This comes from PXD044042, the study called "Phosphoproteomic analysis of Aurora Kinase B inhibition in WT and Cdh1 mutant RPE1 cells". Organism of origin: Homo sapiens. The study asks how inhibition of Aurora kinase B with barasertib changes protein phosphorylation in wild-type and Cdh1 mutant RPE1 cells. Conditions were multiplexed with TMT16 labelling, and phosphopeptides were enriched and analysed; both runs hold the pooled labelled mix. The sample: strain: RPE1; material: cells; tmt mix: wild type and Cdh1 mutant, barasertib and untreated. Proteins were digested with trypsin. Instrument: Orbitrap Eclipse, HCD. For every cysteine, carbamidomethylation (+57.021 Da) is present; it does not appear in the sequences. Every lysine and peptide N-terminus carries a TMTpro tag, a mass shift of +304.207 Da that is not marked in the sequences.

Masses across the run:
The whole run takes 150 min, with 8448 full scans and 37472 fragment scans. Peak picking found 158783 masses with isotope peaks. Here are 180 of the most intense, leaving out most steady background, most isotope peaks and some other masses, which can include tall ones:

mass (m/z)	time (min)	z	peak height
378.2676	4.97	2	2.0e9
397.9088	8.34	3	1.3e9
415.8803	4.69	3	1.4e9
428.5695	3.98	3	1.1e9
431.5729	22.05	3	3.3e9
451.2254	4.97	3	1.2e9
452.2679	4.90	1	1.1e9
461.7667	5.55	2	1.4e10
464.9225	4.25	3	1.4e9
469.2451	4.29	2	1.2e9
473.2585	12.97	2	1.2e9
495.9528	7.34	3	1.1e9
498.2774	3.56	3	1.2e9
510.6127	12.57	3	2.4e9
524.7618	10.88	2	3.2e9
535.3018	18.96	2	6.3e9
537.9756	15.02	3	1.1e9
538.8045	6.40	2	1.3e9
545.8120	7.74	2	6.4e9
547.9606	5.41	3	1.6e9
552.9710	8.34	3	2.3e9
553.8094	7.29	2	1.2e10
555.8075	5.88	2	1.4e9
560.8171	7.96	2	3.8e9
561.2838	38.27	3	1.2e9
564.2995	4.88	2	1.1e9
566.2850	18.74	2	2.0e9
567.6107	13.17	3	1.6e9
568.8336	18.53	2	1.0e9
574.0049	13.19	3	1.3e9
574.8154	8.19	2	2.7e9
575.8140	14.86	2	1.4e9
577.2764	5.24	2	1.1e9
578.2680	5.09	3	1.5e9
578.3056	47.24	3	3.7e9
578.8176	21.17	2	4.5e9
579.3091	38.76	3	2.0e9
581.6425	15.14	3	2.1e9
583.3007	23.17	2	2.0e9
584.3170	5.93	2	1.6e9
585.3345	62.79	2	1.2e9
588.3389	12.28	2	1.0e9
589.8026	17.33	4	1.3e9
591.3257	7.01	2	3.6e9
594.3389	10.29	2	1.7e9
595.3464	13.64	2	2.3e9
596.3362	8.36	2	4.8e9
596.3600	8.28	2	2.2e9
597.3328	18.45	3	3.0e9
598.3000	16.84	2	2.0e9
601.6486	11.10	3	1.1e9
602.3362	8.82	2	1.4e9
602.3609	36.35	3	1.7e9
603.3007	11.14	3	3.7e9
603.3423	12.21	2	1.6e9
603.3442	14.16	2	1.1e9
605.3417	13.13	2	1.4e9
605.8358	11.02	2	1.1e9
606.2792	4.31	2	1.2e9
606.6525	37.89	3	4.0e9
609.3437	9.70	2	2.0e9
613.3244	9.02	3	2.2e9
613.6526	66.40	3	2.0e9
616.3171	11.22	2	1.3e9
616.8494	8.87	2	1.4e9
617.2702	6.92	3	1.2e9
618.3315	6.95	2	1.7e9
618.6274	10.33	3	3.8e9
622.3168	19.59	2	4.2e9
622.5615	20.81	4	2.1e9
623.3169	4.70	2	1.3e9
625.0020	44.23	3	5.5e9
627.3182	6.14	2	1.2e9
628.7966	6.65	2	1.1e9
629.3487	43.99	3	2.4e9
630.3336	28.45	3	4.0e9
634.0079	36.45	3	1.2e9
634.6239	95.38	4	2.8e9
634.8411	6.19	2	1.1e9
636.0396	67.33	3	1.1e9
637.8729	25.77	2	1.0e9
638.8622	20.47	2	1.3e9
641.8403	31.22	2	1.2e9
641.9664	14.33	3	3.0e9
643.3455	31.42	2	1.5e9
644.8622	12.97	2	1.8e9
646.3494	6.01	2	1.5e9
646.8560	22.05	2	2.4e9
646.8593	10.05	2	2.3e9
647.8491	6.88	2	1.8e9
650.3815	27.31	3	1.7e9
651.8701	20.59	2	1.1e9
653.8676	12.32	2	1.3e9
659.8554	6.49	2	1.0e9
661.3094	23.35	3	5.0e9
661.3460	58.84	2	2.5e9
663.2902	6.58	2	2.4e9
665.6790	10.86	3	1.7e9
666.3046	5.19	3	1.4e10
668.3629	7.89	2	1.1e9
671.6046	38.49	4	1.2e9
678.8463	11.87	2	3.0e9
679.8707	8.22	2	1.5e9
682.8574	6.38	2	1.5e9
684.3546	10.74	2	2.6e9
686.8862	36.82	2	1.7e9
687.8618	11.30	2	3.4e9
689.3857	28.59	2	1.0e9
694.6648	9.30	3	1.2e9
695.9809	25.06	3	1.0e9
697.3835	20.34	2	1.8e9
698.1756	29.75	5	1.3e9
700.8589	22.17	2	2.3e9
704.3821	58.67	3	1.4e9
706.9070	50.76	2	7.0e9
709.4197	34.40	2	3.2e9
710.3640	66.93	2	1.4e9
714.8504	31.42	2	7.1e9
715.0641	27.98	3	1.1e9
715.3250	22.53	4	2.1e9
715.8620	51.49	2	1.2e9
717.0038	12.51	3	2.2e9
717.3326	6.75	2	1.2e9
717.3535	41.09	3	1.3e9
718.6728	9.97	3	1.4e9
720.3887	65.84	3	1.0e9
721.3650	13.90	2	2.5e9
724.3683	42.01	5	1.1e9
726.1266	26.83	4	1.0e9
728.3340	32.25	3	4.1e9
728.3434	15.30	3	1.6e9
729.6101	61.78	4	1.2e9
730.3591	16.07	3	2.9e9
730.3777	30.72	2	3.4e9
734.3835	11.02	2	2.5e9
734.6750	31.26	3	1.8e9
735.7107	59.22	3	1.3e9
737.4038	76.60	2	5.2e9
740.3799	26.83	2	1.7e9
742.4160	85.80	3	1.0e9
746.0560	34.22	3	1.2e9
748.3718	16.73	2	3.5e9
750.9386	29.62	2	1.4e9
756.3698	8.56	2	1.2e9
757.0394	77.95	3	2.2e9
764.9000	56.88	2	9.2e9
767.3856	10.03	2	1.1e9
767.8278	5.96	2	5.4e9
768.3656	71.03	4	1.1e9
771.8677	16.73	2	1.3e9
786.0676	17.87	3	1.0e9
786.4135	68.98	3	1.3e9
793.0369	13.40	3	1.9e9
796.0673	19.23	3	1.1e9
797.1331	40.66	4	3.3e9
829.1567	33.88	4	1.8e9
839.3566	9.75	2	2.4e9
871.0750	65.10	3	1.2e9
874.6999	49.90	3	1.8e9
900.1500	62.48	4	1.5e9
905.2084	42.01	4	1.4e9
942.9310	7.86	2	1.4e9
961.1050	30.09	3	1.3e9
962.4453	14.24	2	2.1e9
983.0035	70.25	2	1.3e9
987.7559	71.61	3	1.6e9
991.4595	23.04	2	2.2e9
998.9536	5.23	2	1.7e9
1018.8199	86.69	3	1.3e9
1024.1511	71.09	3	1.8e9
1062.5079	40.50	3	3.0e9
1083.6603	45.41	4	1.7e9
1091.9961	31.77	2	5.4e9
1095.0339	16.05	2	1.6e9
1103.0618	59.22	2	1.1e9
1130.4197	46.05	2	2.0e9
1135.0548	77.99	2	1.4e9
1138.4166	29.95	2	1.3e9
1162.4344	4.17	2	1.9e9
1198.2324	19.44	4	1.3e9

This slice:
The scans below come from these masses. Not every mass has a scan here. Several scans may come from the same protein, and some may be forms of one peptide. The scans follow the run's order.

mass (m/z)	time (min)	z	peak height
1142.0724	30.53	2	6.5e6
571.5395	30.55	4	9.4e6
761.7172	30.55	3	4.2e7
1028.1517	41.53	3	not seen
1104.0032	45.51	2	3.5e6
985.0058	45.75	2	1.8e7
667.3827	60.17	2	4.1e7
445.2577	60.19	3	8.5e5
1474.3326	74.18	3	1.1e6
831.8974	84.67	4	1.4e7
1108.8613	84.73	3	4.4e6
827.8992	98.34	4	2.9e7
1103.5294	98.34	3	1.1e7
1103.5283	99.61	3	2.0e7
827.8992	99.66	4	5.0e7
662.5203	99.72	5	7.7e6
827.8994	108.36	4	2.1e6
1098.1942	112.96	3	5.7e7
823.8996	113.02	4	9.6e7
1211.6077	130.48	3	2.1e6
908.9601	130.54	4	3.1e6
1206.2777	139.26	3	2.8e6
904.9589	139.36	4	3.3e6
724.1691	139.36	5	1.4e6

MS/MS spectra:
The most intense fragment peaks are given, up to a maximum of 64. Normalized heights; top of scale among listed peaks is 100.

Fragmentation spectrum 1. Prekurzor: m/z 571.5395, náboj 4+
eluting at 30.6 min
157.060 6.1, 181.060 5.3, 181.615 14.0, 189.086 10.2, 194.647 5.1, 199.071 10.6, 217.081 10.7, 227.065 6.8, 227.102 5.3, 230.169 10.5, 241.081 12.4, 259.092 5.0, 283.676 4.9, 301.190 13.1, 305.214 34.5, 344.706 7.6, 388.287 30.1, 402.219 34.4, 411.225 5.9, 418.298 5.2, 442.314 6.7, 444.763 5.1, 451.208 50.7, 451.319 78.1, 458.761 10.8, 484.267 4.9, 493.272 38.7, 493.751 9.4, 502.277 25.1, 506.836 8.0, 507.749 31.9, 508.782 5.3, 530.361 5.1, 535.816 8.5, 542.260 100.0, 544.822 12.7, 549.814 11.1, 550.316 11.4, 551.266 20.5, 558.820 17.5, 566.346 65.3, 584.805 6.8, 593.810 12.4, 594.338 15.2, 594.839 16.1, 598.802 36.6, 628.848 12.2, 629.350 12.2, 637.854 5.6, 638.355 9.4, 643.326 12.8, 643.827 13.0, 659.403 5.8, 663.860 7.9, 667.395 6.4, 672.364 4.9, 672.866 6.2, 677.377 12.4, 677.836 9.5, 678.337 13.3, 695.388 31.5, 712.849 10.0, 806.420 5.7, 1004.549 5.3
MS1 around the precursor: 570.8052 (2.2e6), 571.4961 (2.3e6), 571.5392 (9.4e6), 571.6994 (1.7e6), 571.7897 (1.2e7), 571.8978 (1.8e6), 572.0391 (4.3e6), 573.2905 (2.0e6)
Annotation: y1 +K (451.319), y2 +D (566.346), y2++ (283.676), y3 +E (695.388), b5++ (451.208), b6++ +L (507.749), b7++ +S (551.266), b9++ +IA (643.326), y3-H2O (677.377), y4-H2O (806.420), b3-H3PO4++ (301.190), b4-H3PO4++ (344.706), b5-H3PO4++ (402.219), b6-H3PO4++ (458.761), b7-H3PO4++ (502.277), b7-H2O++ (542.260), b8-H3PO4++ (558.820), b8-H2O++ (598.802), b9-H3PO4++ (594.338), b10-H3PO4++ (637.854), b10-H2O++ (677.836), internal SE-CO (189.086), internal SE-H2O (199.071), internal SE (217.081), internal EE-H2O (241.081), internal EE (259.092), tag ion (305.214), b9-H3PO4++ iso1 (594.839), b9++ iso1 (643.827), b10-H2O++ iso1 (678.337)
Suggested sequence: RAS[Phospho]SDLSIASSEEDK
Estimated confidence: 90%
Runners-up: RASS[Phospho]DLSIASSEEDK, probability 10%

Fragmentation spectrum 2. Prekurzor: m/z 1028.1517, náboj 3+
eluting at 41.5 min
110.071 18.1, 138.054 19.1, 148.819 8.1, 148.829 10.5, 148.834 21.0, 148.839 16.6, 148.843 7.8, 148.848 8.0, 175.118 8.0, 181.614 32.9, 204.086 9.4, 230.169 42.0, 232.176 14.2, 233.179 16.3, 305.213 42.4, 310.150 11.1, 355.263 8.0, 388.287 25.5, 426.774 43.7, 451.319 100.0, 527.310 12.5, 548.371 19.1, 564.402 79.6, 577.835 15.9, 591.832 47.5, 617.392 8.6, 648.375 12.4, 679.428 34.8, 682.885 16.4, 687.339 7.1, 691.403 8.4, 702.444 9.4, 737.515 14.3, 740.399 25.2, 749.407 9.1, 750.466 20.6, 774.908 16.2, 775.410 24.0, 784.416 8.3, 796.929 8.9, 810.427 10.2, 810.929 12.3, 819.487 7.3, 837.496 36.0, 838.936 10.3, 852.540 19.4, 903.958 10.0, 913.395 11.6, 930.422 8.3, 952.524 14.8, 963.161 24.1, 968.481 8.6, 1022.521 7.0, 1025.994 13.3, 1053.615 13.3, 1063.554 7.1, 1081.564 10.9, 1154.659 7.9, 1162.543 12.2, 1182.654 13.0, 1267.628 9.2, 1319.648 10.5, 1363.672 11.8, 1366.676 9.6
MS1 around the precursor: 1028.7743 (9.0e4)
Annotation: y1 +K (451.319), y2 +L (564.402), y3 +D (679.428), y4 +A (750.466), y5 +S (837.496), y6 +D (952.524), y7 +E (1081.564), y9 +GE (1267.628), b1 +K (737.515), b2 +D (852.540), b2++ (426.774), b4 +SN (1053.615), b4++ (527.310), b5 +E (1182.654), b5++ (591.832), b6++ +L (648.375), y5-H2O (819.487), y7-H2O (1063.554), b7-H3PO4++ (682.885), b8-H3PO4++ (740.399), a5 (1154.659), tag ion (305.213)
Suggested sequence: KDSNELS[Phospho]DS[Phospho]AGEEDSADLK
Estimated confidence: 99%
Runners-up: none

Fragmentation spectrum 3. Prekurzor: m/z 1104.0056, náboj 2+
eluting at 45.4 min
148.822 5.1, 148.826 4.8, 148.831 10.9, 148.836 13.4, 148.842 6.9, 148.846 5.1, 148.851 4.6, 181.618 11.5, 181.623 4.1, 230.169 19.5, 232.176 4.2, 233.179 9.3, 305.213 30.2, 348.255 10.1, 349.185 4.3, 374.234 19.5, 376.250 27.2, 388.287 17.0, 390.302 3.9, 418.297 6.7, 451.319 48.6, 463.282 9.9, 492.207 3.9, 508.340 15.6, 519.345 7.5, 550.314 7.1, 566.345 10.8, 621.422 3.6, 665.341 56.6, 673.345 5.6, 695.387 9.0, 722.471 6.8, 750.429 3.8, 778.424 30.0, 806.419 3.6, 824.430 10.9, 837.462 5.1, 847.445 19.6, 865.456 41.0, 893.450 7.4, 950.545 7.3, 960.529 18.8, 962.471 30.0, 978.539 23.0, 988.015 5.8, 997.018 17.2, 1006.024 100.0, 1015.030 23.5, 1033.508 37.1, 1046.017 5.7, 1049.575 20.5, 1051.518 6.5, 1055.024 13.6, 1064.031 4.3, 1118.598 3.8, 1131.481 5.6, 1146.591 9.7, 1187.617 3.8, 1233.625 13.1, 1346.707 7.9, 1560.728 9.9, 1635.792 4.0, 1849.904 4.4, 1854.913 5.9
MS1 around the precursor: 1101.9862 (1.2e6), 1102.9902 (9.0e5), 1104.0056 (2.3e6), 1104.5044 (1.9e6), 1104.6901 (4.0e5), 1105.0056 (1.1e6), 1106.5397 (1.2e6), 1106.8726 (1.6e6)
Compared with scan 1, this peptide measures about 76.13 Da lighter. Shared peaks include that scan's y1, y2 and y3.
Annotation: y1 +K (451.319), y2 +D (566.345), y3 +E (695.387), y4 +E (824.430), b1 +A (376.250), b2 +S (463.282), b3 +S (550.314), b4 +D (665.341), b5 +L (778.424), b6 +S (865.456), b7 +I (978.539), b8 +A (1049.575), y4-H2O (806.419), y5-H3PO4 (893.450), y7-H3PO4 (1131.481), b6-H2O (847.445), b7-H2O (960.529), b9-H3PO4 (1118.598), a1 (348.255), a5 (750.429), a6 (837.462), a7 (950.545), tag ion (305.213)
Suggested sequence: ASSDLSIAS[Phospho]S[Phospho]EEDK
Estimated confidence: 99%
Runners-up: none

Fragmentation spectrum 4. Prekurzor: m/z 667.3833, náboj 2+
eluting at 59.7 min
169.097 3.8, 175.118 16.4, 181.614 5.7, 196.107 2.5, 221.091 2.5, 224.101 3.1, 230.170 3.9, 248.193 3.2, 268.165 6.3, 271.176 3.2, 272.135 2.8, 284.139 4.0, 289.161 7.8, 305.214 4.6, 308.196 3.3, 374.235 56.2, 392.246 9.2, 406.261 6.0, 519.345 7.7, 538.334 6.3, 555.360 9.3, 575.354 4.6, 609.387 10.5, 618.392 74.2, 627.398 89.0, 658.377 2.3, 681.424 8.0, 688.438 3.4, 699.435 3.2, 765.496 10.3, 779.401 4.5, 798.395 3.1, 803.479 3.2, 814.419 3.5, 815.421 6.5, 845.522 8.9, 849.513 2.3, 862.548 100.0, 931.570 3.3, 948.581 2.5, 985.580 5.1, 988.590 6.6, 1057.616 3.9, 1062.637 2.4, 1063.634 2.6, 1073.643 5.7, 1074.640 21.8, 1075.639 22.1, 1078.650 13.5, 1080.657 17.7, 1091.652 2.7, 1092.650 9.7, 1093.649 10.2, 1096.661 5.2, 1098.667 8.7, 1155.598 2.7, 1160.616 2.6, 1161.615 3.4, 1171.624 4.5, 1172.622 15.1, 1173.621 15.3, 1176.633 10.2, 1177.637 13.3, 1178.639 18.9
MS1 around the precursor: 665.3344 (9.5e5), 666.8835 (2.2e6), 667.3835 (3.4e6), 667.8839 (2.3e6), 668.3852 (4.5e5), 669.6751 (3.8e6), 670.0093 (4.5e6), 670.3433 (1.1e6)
Annotation: y1 +R (175.118), y5 (555.360), y7 +PL (765.496), y8 +P (862.548), b4 (779.401), y2-NH3 (271.176), y5-NH3 (538.334), y8-NH3 (845.522), b4-H3PO4 (681.424), b6-H3PO4 (849.513), b7-H3PO4 (948.581), p-H3PO4++ (618.392), p-H2O++ (658.377), internal PAV (268.165), internal PPL (308.196), internal PPLPAV (575.354), tag ion (305.214)
Suggested sequence: S[Phospho]PPLPAVIR
Estimated confidence: 99%
Runners-up: none

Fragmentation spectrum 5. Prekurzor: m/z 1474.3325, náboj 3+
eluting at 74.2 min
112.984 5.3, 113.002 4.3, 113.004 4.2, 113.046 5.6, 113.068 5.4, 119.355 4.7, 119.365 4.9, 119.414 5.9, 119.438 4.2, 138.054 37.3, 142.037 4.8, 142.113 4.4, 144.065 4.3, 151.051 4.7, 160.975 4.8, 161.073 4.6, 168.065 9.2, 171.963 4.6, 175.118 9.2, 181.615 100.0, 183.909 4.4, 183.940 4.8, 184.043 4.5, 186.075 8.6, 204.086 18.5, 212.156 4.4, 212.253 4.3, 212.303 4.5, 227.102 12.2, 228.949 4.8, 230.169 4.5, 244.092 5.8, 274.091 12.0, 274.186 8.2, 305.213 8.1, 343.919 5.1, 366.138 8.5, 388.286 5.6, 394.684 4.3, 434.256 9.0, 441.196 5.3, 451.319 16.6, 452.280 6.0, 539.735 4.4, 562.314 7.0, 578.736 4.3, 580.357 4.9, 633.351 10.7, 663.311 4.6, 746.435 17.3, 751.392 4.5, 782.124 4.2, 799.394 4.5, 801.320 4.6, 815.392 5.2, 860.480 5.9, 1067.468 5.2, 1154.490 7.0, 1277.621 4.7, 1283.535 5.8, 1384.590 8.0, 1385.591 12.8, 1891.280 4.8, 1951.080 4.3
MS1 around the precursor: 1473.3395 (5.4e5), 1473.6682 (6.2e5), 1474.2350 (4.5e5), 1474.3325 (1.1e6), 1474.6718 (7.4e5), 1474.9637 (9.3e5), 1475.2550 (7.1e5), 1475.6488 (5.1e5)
Annotation: y1 +R (175.118), y2 +V (274.186), y5 +EME (663.311), y9 (1067.468), y10 +S (1154.490), y11 +E (1283.535), y12 +T (1384.590), b1 +E (434.256), b2 +Q (562.314), b3 +A (633.351), b4 +I (746.435), b5 +N (860.480), b9 (1277.621), tag ion (305.213), y12 iso1 (1385.591)
Suggested sequence: EQAINSSENIMDINEEPGTTEGEEITESSSTEEMEVR via the M+2 peak
Estimated confidence: 80%
Runners-up: EQAINSSENIMDIN[Deamidated]EEPGTTEGEEITESSSTEEMEVR via the M+1 peak, probability 5%

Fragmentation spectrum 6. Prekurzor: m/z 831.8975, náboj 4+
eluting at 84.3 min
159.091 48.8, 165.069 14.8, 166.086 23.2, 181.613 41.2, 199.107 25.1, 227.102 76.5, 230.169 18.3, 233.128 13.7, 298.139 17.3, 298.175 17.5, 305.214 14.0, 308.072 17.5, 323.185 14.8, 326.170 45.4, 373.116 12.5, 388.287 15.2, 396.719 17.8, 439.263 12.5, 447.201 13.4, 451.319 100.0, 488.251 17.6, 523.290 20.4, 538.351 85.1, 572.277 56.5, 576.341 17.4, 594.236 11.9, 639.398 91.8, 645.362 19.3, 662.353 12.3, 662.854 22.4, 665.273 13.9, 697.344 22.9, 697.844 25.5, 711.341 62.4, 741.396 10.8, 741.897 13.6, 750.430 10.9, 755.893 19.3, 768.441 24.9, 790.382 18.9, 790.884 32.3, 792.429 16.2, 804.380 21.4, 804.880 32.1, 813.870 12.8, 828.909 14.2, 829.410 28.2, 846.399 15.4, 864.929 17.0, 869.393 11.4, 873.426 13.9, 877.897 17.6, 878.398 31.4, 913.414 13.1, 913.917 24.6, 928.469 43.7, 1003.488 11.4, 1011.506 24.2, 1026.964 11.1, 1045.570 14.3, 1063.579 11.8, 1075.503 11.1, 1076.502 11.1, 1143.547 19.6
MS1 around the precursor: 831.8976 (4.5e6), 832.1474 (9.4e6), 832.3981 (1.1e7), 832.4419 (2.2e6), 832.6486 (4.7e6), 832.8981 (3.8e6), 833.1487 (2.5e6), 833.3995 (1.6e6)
Annotation: y1 +K (451.319), y2 +S (538.351), y3 +T (639.398), y4 +E (768.441), y5 +C (928.469), y6 +M[Oxidation] (1075.503), b2 +RD (576.341), b5 +S[Phospho]FI (1003.488), b9++ (711.341), b10++ +W (804.380), b11++ +M[Oxidation] (877.897), b12++ +A (913.414), y4-H2O (750.430), y6-CH4SO (1011.506), b3-H3PO4 (645.362), b3-H3PO4++ (323.185), b4-H3PO4 (792.429), b4-H3PO4++ (396.719), b7-H3PO4 (1063.579), b7-H2O (1143.547), b7-H2O++ (572.277), b9-H3PO4++ (662.353), b11-H3PO4++ (828.909), internal TP (199.107), internal PE (227.102), internal APE (298.139), internal M[Oxidation]C (308.072), internal PEV (326.170), internal PYW (447.201), internal PYWM[Oxidation] (594.236), internal PYWM[Oxidation]A (665.273), W immonium (159.091), tag ion (305.214), b10++ iso1 (804.880), b11-H3PO4++ iso1 (829.410), b11++ iso1 (878.398), b12++ iso1 (913.917), y6 iso1 (1076.502)
Suggested sequence: RDS[Phospho]FIGTPYWM[Oxidation]APEVVM[Oxidation]CETSK
Estimated confidence: 99%
Runners-up: none

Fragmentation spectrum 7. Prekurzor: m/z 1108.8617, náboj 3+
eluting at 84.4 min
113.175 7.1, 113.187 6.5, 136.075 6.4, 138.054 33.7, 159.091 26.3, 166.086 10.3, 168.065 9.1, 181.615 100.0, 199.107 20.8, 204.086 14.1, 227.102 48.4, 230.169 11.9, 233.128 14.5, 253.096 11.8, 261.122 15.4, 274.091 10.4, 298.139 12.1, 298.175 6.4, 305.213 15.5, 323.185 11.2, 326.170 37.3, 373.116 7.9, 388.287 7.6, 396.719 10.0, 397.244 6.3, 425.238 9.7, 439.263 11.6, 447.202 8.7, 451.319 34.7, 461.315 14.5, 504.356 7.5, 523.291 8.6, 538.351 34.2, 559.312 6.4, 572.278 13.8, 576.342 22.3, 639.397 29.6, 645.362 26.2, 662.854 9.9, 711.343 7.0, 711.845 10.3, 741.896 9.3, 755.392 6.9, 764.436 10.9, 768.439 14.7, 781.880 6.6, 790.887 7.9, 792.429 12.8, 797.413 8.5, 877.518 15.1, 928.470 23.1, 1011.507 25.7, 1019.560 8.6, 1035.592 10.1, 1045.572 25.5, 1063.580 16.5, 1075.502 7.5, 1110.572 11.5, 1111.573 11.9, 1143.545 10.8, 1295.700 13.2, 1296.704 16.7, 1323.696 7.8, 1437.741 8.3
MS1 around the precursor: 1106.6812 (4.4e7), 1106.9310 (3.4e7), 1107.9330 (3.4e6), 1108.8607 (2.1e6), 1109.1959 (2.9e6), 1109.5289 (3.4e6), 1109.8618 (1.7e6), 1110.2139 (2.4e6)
The same neutral mass as scan 6, at another charge and at about the same time. Shared peaks include that scan's b2, b9++, y1, y2, y3, y4, y5 and y6.
Annotation: y1 +K (451.319), y2 +S (538.351), y3 +T (639.397), y4 +E (768.439), y5 +C (928.470), y6 +M[Oxidation] (1075.502), b1 +R (461.315), b2 +D (576.342), b9++ (711.343), y6-CH4SO (1011.507), y7-CH4SO (1110.572), b2-NH3 (559.312), b3-H3PO4 (645.362), b3-H3PO4++ (323.185), b4-H3PO4 (792.429), b4-H3PO4++ (396.719), b7-H3PO4 (1063.580), b7-H2O (1143.545), b7-H2O++ (572.278), b9-H3PO4 (1323.696), b10-H3PO4++ (755.392), internal APE (298.139), internal PEV (326.170), internal PEVV (425.238), internal PYW (447.202), Y immonium (136.075), W immonium (159.091), tag ion (305.213), b9++ iso1 (711.845), y7-CH4SO iso1 (1111.573)
Suggested sequence: RDS[Phospho]FIGTPYWM[Oxidation]APEVVM[Oxidation]CETSK
Estimated confidence: 98%
Runners-up: none

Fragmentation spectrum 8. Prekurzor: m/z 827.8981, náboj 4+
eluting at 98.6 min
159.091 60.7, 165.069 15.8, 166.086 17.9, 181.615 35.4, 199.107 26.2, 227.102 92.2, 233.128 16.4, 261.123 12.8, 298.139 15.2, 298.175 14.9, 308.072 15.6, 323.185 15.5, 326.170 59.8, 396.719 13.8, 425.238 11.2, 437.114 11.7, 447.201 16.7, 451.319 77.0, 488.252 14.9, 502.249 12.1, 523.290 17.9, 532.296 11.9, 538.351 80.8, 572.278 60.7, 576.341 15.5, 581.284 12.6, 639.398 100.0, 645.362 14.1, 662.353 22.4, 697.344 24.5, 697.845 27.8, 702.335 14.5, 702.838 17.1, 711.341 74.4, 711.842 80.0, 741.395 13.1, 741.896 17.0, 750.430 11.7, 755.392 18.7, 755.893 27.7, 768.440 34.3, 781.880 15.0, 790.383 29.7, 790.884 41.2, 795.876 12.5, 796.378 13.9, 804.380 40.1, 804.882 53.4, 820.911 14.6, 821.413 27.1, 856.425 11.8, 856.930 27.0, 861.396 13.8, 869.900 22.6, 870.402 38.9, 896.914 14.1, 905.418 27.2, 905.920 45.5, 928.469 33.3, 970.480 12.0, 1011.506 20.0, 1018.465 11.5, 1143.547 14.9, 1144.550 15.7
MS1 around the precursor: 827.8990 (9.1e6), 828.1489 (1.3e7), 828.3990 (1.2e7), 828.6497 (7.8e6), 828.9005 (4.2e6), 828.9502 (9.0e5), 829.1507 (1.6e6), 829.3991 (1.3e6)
Relative to scan 6, this peptide measures about 16.00 Da lighter. Shared peaks include that scan's b2, b9++, b10++, y1, y2, y3, y4 and y5. Shifted by that mass, divided by the ion's charge: scan 6's b11++ to 869.900, b12++ to 905.418.
Annotation: y1 +K (451.319), y2 +S (538.351), y3 +T (639.398), y4 +E (768.440), y5 +C (928.469), b2 +RD (576.341), b5++ +S[Phospho]FI (502.249), b7++ +GT (581.284), b9++ +PY (711.341), b10++ +W (804.380), b11++ +M (869.900), b12++ +A (905.418), b14++ +PE (1018.465), y4-H2O (750.430), y6-CH4SO (1011.506), b3-H3PO4 (645.362), b3-H3PO4++ (323.185), b4-H3PO4++ (396.719), b7-H2O (1143.547), b7-H3PO4++ (532.296), b7-H2O++ (572.278), b9-H3PO4++ (662.353), b9-H2O++ (702.335), b10-H3PO4++ (755.392), b11-H3PO4++ (820.911), b12-H3PO4++ (856.425), b12-NH3++ (896.914), internal TP (199.107), internal PE (227.102), internal PY-CO (233.128), internal PY (261.123), internal APE (298.139), internal M[Oxidation]C (308.072), internal PEV (326.170), internal PEVV (425.238), internal M[Oxidation]CE (437.114), internal PYW (447.201), W immonium (159.091), b9-H2O++ iso1 (702.838), b9++ iso1 (711.842), b10-H3PO4++ iso1 (755.893), b10++ iso1 (804.882), b11-H3PO4++ iso1 (821.413), b11++ iso1 (870.402), b12++ iso1 (905.920), b7-H2O iso1 (1144.550)
Suggested sequence: RDS[Phospho]FIGTPYWMAPEVVM[Oxidation]CETSK
Estimated confidence: 99%
Runners-up: none

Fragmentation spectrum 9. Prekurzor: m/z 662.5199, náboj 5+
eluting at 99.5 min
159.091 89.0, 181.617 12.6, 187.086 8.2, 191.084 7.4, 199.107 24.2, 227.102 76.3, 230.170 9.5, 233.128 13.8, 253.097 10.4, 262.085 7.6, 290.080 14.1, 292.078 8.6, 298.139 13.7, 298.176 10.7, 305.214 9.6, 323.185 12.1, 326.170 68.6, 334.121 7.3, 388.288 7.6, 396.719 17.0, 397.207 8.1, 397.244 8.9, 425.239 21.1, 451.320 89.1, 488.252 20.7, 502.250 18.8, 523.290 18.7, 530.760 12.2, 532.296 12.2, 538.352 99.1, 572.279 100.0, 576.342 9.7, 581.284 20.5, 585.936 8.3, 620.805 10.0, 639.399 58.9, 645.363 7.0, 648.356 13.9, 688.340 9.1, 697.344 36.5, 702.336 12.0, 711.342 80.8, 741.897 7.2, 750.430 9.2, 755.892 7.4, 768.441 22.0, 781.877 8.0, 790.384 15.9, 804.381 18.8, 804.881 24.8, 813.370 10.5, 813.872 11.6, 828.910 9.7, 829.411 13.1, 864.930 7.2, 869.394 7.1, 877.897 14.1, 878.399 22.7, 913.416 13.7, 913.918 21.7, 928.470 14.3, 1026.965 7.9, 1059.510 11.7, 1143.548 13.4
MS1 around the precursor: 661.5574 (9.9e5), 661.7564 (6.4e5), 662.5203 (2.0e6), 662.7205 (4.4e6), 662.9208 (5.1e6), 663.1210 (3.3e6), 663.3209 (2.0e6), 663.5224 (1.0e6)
Same neutral mass as scan 8, in a different charge state. A modification may sit on another residue here, which would move the fragments between the two sites. Recurring here: that scan's b7++, b9++, b10++, y1, y2, y3, y4 and y5.
Annotation: y1 +K (451.320), y2 +S (538.352), y3 +T (639.399), y4 +E (768.441), y5 +C (928.470), y6 +M (1059.510), b2 +RD (576.342), b5++ +S[Phospho]FI (502.250), b6++ +G (530.760), b7++ +T (581.284), b9++ +PY (711.342), b10++ +W (804.381), b11++ +M[Oxidation] (877.897), b12++ +A (913.416), y4-H2O (750.430), b3-H3PO4 (645.363), b3-H3PO4++ (323.185), b4-H3PO4++ (396.719), b7-H2O (1143.548), b7-H3PO4++ (532.296), b7-H2O++ (572.279), b8-H2O++ (620.805), b9-H2O++ (702.336), b11-H3PO4++ (828.910), b11-NH3++ (869.394), internal TP (199.107), internal PE (227.102), internal CE-CO (262.085), internal CE (290.080), internal MC (292.078), internal APE (298.139), internal PEV (326.170), internal WM[Oxidation] (334.121), internal APEV (397.207), internal PEVV (425.239), W immonium (159.091), tag ion (305.214), b10++ iso1 (804.881), b11-H3PO4++ iso1 (829.411), b11++ iso1 (878.399), b12++ iso1 (913.918)
Suggested sequence: RDS[Phospho]FIGTPYWM[Oxidation]APEVVMCETSK
Estimated confidence: 99%
Runners-up: none

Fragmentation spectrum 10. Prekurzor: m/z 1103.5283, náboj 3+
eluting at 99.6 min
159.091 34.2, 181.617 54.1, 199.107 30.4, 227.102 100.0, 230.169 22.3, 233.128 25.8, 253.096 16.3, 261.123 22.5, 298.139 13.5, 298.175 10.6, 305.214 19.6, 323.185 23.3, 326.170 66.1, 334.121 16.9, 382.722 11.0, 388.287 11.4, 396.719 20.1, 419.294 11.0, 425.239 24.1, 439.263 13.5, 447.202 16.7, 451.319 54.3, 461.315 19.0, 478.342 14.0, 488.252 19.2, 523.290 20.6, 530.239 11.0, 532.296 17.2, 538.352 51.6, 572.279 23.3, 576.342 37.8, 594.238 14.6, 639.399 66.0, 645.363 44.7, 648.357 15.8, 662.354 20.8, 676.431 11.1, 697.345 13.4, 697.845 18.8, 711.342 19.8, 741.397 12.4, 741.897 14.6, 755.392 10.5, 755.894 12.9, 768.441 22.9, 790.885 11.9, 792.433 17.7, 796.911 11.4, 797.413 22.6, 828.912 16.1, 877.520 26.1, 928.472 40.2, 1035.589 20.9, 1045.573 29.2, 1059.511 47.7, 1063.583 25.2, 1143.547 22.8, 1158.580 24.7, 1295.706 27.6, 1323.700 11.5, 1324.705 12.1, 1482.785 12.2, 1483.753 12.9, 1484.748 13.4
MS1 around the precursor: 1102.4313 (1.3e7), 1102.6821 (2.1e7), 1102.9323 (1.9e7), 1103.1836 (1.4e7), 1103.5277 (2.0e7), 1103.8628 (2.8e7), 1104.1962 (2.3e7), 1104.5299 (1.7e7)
The same neutral mass as scan 9, in a different charge state and at about the same time. The peaks in common include scan 9's b2, b9++, y1, y2, y3, y4, y5 and y6.
Annotation: y1 +K (451.319), y2 +S (538.352), y3 +T (639.399), y4 +E (768.441), y5 +C (928.472), y6 +M (1059.511), y7 +V (1158.580), y10 +PEV (1483.753), b1 +R (461.315), b2 +D (576.342), b9++ (711.342), b3-H3PO4 (645.363), b3-H3PO4++ (323.185), b4-H3PO4 (792.433), b4-H3PO4++ (396.719), b7-H3PO4 (1063.583), b7-H2O (1143.547), b7-H3PO4++ (532.296), b7-H2O++ (572.279), b9-H3PO4 (1323.700), b9-H3PO4++ (662.354), b10-H3PO4++ (755.392), b11-H3PO4++ (828.912), internal TP (199.107), internal PE (227.102), internal PY-CO (233.128), internal PY (261.123), internal APE (298.139), internal PEV (326.170), internal WM[Oxidation] (334.121), internal PEVV (425.239), internal PYW (447.202), internal PYWM[Oxidation] (594.238), W immonium (159.091), tag ion (305.214), b10-H3PO4++ iso1 (755.894), b9-H3PO4 iso1 (1324.705), y10 iso1 (1484.748)
Suggested sequence: RDS[Phospho]FIGTPYWM[Oxidation]APEVVMCETSK
Estimated confidence: 95%
Runners-up: none

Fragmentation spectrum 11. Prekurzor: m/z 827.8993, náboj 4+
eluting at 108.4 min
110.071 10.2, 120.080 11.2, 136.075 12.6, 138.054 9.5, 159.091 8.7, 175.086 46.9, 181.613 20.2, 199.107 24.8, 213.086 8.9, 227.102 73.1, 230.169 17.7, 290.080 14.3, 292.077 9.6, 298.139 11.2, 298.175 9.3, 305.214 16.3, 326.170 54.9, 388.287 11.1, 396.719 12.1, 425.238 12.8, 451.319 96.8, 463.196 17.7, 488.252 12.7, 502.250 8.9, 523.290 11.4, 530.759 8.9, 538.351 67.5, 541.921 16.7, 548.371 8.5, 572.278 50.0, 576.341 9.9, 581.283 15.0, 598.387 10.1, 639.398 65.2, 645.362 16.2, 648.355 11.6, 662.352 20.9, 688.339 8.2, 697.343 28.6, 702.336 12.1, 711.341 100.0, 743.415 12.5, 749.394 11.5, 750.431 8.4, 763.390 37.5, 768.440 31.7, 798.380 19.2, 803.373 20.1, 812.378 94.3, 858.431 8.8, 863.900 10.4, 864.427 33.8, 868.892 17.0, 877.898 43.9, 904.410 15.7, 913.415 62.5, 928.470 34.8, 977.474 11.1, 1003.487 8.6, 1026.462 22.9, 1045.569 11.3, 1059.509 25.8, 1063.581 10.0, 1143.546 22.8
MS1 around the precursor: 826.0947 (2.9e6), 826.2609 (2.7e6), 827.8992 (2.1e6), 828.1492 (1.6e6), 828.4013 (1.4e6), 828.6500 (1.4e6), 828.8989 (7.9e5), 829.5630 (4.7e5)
The same precursor as scan 8, but 10 min later. A modification may sit on another residue here, which would move the fragments between the two sites. Shared peaks include that scan's b5++, b7++, b9++, y1, y2, y3, y4 and y5.
Annotation: y1 +K (451.319), y2 +S (538.351), y3 +T (639.398), y4 +E (768.440), y5 +C (928.470), y6 +M (1059.509), b2 +RD (576.341), b5 +S[Phospho]FI (1003.487), b5++ (502.250), b6++ +G (530.759), b7++ +T (581.283), b9++ +PY (711.341), b11++ +WM[Oxidation] (877.898), b12++ +A (913.415), b14++ +PE (1026.462), y4-H2O (750.431), b3-H3PO4 (645.362), b4-H3PO4++ (396.719), b7-H3PO4 (1063.581), b7-H2O (1143.546), b7-H2O++ (572.278), b9-H3PO4++ (662.352), b9-H2O++ (702.336), b11-H2O++ (868.892), b12-H3PO4++ (864.427), b12-H2O++ (904.410), b14-H3PO4++ (977.474), internal TP (199.107), internal PE (227.102), internal CE (290.080), internal MC (292.077), internal APE (298.139), internal PEV (326.170), internal PEVV (425.238), F immonium (120.080), Y immonium (136.075), W immonium (159.091), tag ion (305.214)
Suggested sequence: RDS[Phospho]FIGTPYWM[Oxidation]APEVVMCETSK
Estimated confidence: 65%
Runners-up: RDS[Phospho]FIGTPYW[Oxidation]MAPEVVMCETSK, probability 30%

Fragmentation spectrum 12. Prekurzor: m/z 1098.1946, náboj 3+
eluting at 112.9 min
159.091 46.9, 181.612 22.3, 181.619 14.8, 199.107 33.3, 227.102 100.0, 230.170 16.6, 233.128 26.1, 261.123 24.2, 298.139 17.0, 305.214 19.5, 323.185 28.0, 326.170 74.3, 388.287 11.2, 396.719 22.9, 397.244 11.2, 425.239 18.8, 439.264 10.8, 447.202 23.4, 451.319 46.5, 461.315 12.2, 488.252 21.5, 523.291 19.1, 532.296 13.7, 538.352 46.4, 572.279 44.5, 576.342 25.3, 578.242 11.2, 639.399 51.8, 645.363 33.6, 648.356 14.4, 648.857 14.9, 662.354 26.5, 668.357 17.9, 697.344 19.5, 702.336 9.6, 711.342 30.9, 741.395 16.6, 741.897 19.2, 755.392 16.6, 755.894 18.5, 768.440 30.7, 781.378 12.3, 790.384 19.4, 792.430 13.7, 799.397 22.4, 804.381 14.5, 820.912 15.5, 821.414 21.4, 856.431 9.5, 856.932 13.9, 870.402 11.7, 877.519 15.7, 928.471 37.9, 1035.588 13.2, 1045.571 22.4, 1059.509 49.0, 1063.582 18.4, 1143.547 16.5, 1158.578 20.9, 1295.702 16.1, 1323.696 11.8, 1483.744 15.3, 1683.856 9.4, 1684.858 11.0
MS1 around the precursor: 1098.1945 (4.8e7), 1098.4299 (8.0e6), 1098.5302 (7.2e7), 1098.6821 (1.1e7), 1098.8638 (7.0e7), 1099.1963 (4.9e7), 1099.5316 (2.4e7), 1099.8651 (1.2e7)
Compared with scan 10, this peptide measures about 16.00 Da lighter. The peaks in common include scan 10's y1, y2, y3, y4, y5, y6, y7 and y10.
Annotation: y1 +K (451.319), y2 +S (538.352), y3 +T (639.399), y4 +E (768.440), y5 +C (928.471), y6 +M (1059.509), y7 +V (1158.578), y10 +PEV (1483.744), b1 +R (461.315), b2 +D (576.342), b9++ (711.342), b10++ +W (804.381), b3-H3PO4 (645.363), b3-H3PO4++ (323.185), b4-H3PO4 (792.430), b4-H3PO4++ (396.719), b7-H3PO4 (1063.582), b7-H2O (1143.547), b7-H3PO4++ (532.296), b7-H2O++ (572.279), b9-H3PO4 (1323.696), b9-H3PO4++ (662.354), b9-H2O++ (702.336), b10-H3PO4++ (755.392), b11-H3PO4++ (820.912), b12-H3PO4++ (856.431), internal TP (199.107), internal PE (227.102), internal PY-CO (233.128), internal PY (261.123), internal APE (298.139), internal PEV (326.170), internal PEVV (425.239), internal PYW (447.202), internal PYWM (578.242), W immonium (159.091), tag ion (305.214), b10-H3PO4++ iso1 (755.894), b11-H3PO4++ iso1 (821.414), b12-H3PO4++ iso1 (856.932)
Suggested sequence: RDS[Phospho]FIGTPYWMAPEVVMCETSK
Estimated confidence: 98%
Runners-up: none

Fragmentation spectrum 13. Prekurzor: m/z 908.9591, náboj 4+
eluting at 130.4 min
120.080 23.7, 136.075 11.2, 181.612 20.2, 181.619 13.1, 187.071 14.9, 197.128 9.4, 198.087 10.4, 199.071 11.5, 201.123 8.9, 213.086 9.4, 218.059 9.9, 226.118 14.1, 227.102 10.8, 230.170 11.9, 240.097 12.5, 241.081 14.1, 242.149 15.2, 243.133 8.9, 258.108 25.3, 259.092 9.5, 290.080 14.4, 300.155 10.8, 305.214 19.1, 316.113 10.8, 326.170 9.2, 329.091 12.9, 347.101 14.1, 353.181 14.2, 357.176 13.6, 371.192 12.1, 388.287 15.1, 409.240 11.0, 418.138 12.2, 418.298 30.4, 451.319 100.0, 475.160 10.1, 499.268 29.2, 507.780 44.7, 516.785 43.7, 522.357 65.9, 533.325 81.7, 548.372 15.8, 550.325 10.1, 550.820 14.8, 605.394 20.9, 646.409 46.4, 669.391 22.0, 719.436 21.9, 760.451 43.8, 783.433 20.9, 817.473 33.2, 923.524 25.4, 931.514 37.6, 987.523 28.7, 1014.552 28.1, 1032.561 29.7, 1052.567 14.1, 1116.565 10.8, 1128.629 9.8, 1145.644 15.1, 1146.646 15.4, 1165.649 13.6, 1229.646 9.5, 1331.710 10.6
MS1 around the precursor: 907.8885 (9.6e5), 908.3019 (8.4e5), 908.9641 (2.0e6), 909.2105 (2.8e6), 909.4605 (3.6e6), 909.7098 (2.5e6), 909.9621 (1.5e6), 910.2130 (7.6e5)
Annotation: y1 +K (451.319), y2 +A (522.357), y3 +M[Oxidation] (669.391), y4 +N (783.433), y6 +GF (987.523), y7 +E (1116.565), y8 +L (1229.646), b1 +L (418.298), b2 +D (533.325), b3 +L (646.409), b4 +N (760.451), b5 +G (817.473), b6 +N (931.514), b7 +T (1032.561), b8 +L (1145.644), b10 +GE (1331.710), y3-CH4SO (605.394), y4-CH4SO (719.436), y6-CH4SO (923.524), y7-CH4SO (1052.567), y8-CH4SO (1165.649), b7-H2O (1014.552), b8-NH3 (1128.629), internal GE (187.071), internal GC (218.059), internal EQ-H2O (240.097), internal EE-H2O (241.081), internal QL (242.149), internal LE (243.133), internal EQ (258.108), internal EE (259.092), internal CE (290.080), internal LGE (300.155), internal GEE (316.113), internal EGC-H2O (329.091), internal EGC (347.101), internal EQL-H2O (353.181), internal QEV (357.176), internal EQL (371.192), internal CEQ (418.138), internal GCEQ (475.160), F immonium (120.080), tag ion (305.214), b8 iso1 (1146.646)
Suggested sequence: LDLNGNTLGEEGCEQLQEVLEGFNM[Oxidation]AK
Estimated confidence: 99%
Runners-up: none

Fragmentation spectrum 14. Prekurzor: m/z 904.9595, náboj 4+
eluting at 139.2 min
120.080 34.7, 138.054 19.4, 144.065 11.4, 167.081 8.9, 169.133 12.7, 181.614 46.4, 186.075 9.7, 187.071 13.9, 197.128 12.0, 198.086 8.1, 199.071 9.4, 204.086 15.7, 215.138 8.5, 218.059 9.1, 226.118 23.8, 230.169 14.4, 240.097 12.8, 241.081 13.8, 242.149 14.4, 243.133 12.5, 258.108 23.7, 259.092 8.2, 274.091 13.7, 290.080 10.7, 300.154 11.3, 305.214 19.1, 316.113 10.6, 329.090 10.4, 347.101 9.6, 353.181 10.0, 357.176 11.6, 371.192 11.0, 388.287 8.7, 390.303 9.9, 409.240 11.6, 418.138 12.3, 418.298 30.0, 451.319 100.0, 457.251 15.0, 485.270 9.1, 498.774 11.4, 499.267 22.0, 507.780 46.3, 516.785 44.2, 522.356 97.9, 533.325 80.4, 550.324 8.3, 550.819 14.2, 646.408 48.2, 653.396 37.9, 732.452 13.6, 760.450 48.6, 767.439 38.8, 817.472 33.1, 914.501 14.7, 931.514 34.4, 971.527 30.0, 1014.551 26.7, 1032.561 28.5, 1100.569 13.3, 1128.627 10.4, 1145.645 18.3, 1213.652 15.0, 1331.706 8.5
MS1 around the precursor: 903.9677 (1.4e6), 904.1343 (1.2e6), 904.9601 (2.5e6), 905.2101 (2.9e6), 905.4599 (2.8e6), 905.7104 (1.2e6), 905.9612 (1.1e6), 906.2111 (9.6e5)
Compared with scan 13, the neutral mass is about 16.00 Da lighter. Shared peaks include scan 13's b4, b5, b6, b7, b8, b10, y1 and y2. Shifted by that mass: scan 13's y3 to 653.396, y4 to 767.439, y6 to 971.527, y7 to 1100.569, y8 to 1213.652.
Annotation: y1 +K (451.319), y2 +A (522.356), y3 +M (653.396), y4 +N (767.439), y5 +F (914.501), y6 +G (971.527), y7 +E (1100.569), y8 +L (1213.652), b1 +L (418.298), b2 +D (533.325), b3 +L (646.408), b4 +N (760.450), b5 +G (817.472), b6 +N (931.514), b7 +T (1032.561), b8 +L (1145.645), b10 +GE (1331.706), b7-H2O (1014.551), b8-NH3 (1128.627), a1 (390.303), a4 (732.452), internal GE (187.071), internal TL-H2O (197.128), internal TL (215.138), internal GC (218.059), internal EQ-H2O (240.097), internal EE-H2O (241.081), internal QL (242.149), internal LE (243.133), internal EQ (258.108), internal EE (259.092), internal CE (290.080), internal LGE (300.154), internal GEE (316.113), internal EGC-H2O (329.090), internal EGC (347.101), internal EQL-H2O (353.181), internal QEV (357.176), internal EQL (371.192), internal CEQ (418.138), F immonium (120.080), tag ion (305.214)
Suggested sequence: LDLNGNTLGEEGCEQLQEVLEGFNMAK
Estimated confidence: 99%
Runners-up: none

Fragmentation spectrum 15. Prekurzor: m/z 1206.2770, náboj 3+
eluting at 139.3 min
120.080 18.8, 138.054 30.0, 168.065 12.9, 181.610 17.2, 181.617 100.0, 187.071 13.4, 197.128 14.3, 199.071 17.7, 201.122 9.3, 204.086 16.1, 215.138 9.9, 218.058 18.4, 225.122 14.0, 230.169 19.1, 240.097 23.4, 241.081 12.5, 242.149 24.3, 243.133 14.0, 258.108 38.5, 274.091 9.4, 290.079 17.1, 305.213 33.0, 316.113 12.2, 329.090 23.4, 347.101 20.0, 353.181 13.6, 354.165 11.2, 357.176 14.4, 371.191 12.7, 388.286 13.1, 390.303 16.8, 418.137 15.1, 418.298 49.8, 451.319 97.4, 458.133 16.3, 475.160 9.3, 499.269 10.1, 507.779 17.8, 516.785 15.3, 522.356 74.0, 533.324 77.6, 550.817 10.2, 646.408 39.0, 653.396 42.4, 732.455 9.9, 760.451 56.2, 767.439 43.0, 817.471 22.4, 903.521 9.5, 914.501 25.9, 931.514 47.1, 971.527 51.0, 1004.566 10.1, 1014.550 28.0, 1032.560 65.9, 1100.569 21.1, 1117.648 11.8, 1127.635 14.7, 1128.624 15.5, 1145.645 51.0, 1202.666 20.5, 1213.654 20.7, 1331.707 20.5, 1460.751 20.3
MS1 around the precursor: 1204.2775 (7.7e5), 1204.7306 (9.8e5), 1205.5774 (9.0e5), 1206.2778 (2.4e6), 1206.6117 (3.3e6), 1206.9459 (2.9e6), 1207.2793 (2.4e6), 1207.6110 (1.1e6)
The same neutral mass as scan 14, in a different charge state and at about the same time. Shared peaks include that scan's y1, y2, y3, y4, y5, y6, y7 and y8.
Annotation: y1 +K (451.319), y2 +A (522.356), y3 +M (653.396), y4 +N (767.439), y5 +F (914.501), y6 +G (971.527), y7 +E (1100.569), y8 +L (1213.654), b1 +L (418.298), b2 +D (533.324), b3 +L (646.408), b4 +N (760.451), b5 +G (817.471), b6 +N (931.514), b7 +T (1032.560), b8 +L (1145.645), b9 +G (1202.666), b10 +E (1331.707), b11 +E (1460.751), b7-H2O (1014.550), b8-H2O (1127.635), b8-NH3 (1128.624), a1 (390.303), a4 (732.455), a6 (903.521), a7 (1004.566), a8 (1117.648), internal GE (187.071), internal TL-H2O (197.128), internal TL (215.138), internal GC (218.058), internal LE-H2O (225.122), internal EQ-H2O (240.097), internal QL (242.149), internal LE (243.133), internal EQ (258.108), internal CE (290.079), internal GEE (316.113), internal EGC-H2O (329.090), internal EGC (347.101), internal EQL-H2O (353.181), internal QEV (357.176), internal EQL (371.191), internal CEQ (418.137), internal GCEQ (475.160), F immonium (120.080), tag ion (305.213)
Suggested sequence: LDLNGNTLGEEGCEQLQEVLEGFNMAK
Estimated confidence: 99%
Runners-up: none

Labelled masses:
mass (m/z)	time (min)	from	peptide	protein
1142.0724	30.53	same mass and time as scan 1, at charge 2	RAS[Phospho]SDLSIASSEEDK (site uncertain)	SLK
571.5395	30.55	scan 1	RAS[Phospho]SDLSIASSEEDK (site uncertain)	SLK
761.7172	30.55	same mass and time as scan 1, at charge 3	RAS[Phospho]SDLSIASSEEDK (site uncertain)	SLK
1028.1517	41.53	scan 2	KDSNELS[Phospho]DS[Phospho]AGEEDSADLK	MORC2
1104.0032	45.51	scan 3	ASSDLSIAS[Phospho]S[Phospho]EEDK	SLK
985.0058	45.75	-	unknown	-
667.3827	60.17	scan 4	S[Phospho]PPLPAVIR	MORC2
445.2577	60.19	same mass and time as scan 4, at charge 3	S[Phospho]PPLPAVIR	MORC2
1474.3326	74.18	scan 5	EQAINSSENIMDINEEPGTTEGEEITESSSTEEMEVR via the M+2 peak (uncertain)	SLK
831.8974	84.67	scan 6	RDS[Phospho]FIGTPYWM[Oxidation]APEVVM[Oxidation]CETSK	SLK
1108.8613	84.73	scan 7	RDS[Phospho]FIGTPYWM[Oxidation]APEVVM[Oxidation]CETSK	SLK
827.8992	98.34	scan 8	RDS[Phospho]FIGTPYWMAPEVVM[Oxidation]CETSK	SLK
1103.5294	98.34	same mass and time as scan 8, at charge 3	RDS[Phospho]FIGTPYWMAPEVVM[Oxidation]CETSK	SLK
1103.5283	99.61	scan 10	RDS[Phospho]FIGTPYWM[Oxidation]APEVVMCETSK	SLK
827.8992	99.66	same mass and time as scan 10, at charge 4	RDS[Phospho]FIGTPYWM[Oxidation]APEVVMCETSK	SLK
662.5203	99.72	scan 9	RDS[Phospho]FIGTPYWM[Oxidation]APEVVMCETSK	SLK
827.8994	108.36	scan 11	RDS[Phospho]FIGTPYWM[Oxidation]APEVVMCETSK (site uncertain)	SLK
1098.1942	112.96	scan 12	RDS[Phospho]FIGTPYWMAPEVVMCETSK	SLK
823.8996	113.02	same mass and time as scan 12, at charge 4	RDS[Phospho]FIGTPYWMAPEVVMCETSK	SLK
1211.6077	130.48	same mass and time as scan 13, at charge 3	LDLNGNTLGEEGCEQLQEVLEGFNM[Oxidation]AK	RANGAP1
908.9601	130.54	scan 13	LDLNGNTLGEEGCEQLQEVLEGFNM[Oxidation]AK	RANGAP1
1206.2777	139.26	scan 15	LDLNGNTLGEEGCEQLQEVLEGFNMAK	RANGAP1
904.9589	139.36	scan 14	LDLNGNTLGEEGCEQLQEVLEGFNMAK	RANGAP1
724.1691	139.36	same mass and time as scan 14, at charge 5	LDLNGNTLGEEGCEQLQEVLEGFNMAK	RANGAP1

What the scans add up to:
- Scans 1, 3, 5, 6, 7, 8, 9, 10, 11 and 12: 4 peptides of STE20-like serine/threonine-protein kinase (SLK, Q9H2G2). These scans cover residues 187-208, 338-352 and 618-654 of its 1235 residues.
- Scans 2 and 4: 2 peptides of ATPase MORC2 (MORC2, Q9Y6X9). These scans cover residues 615-623 and 771-789 of its 1032 residues.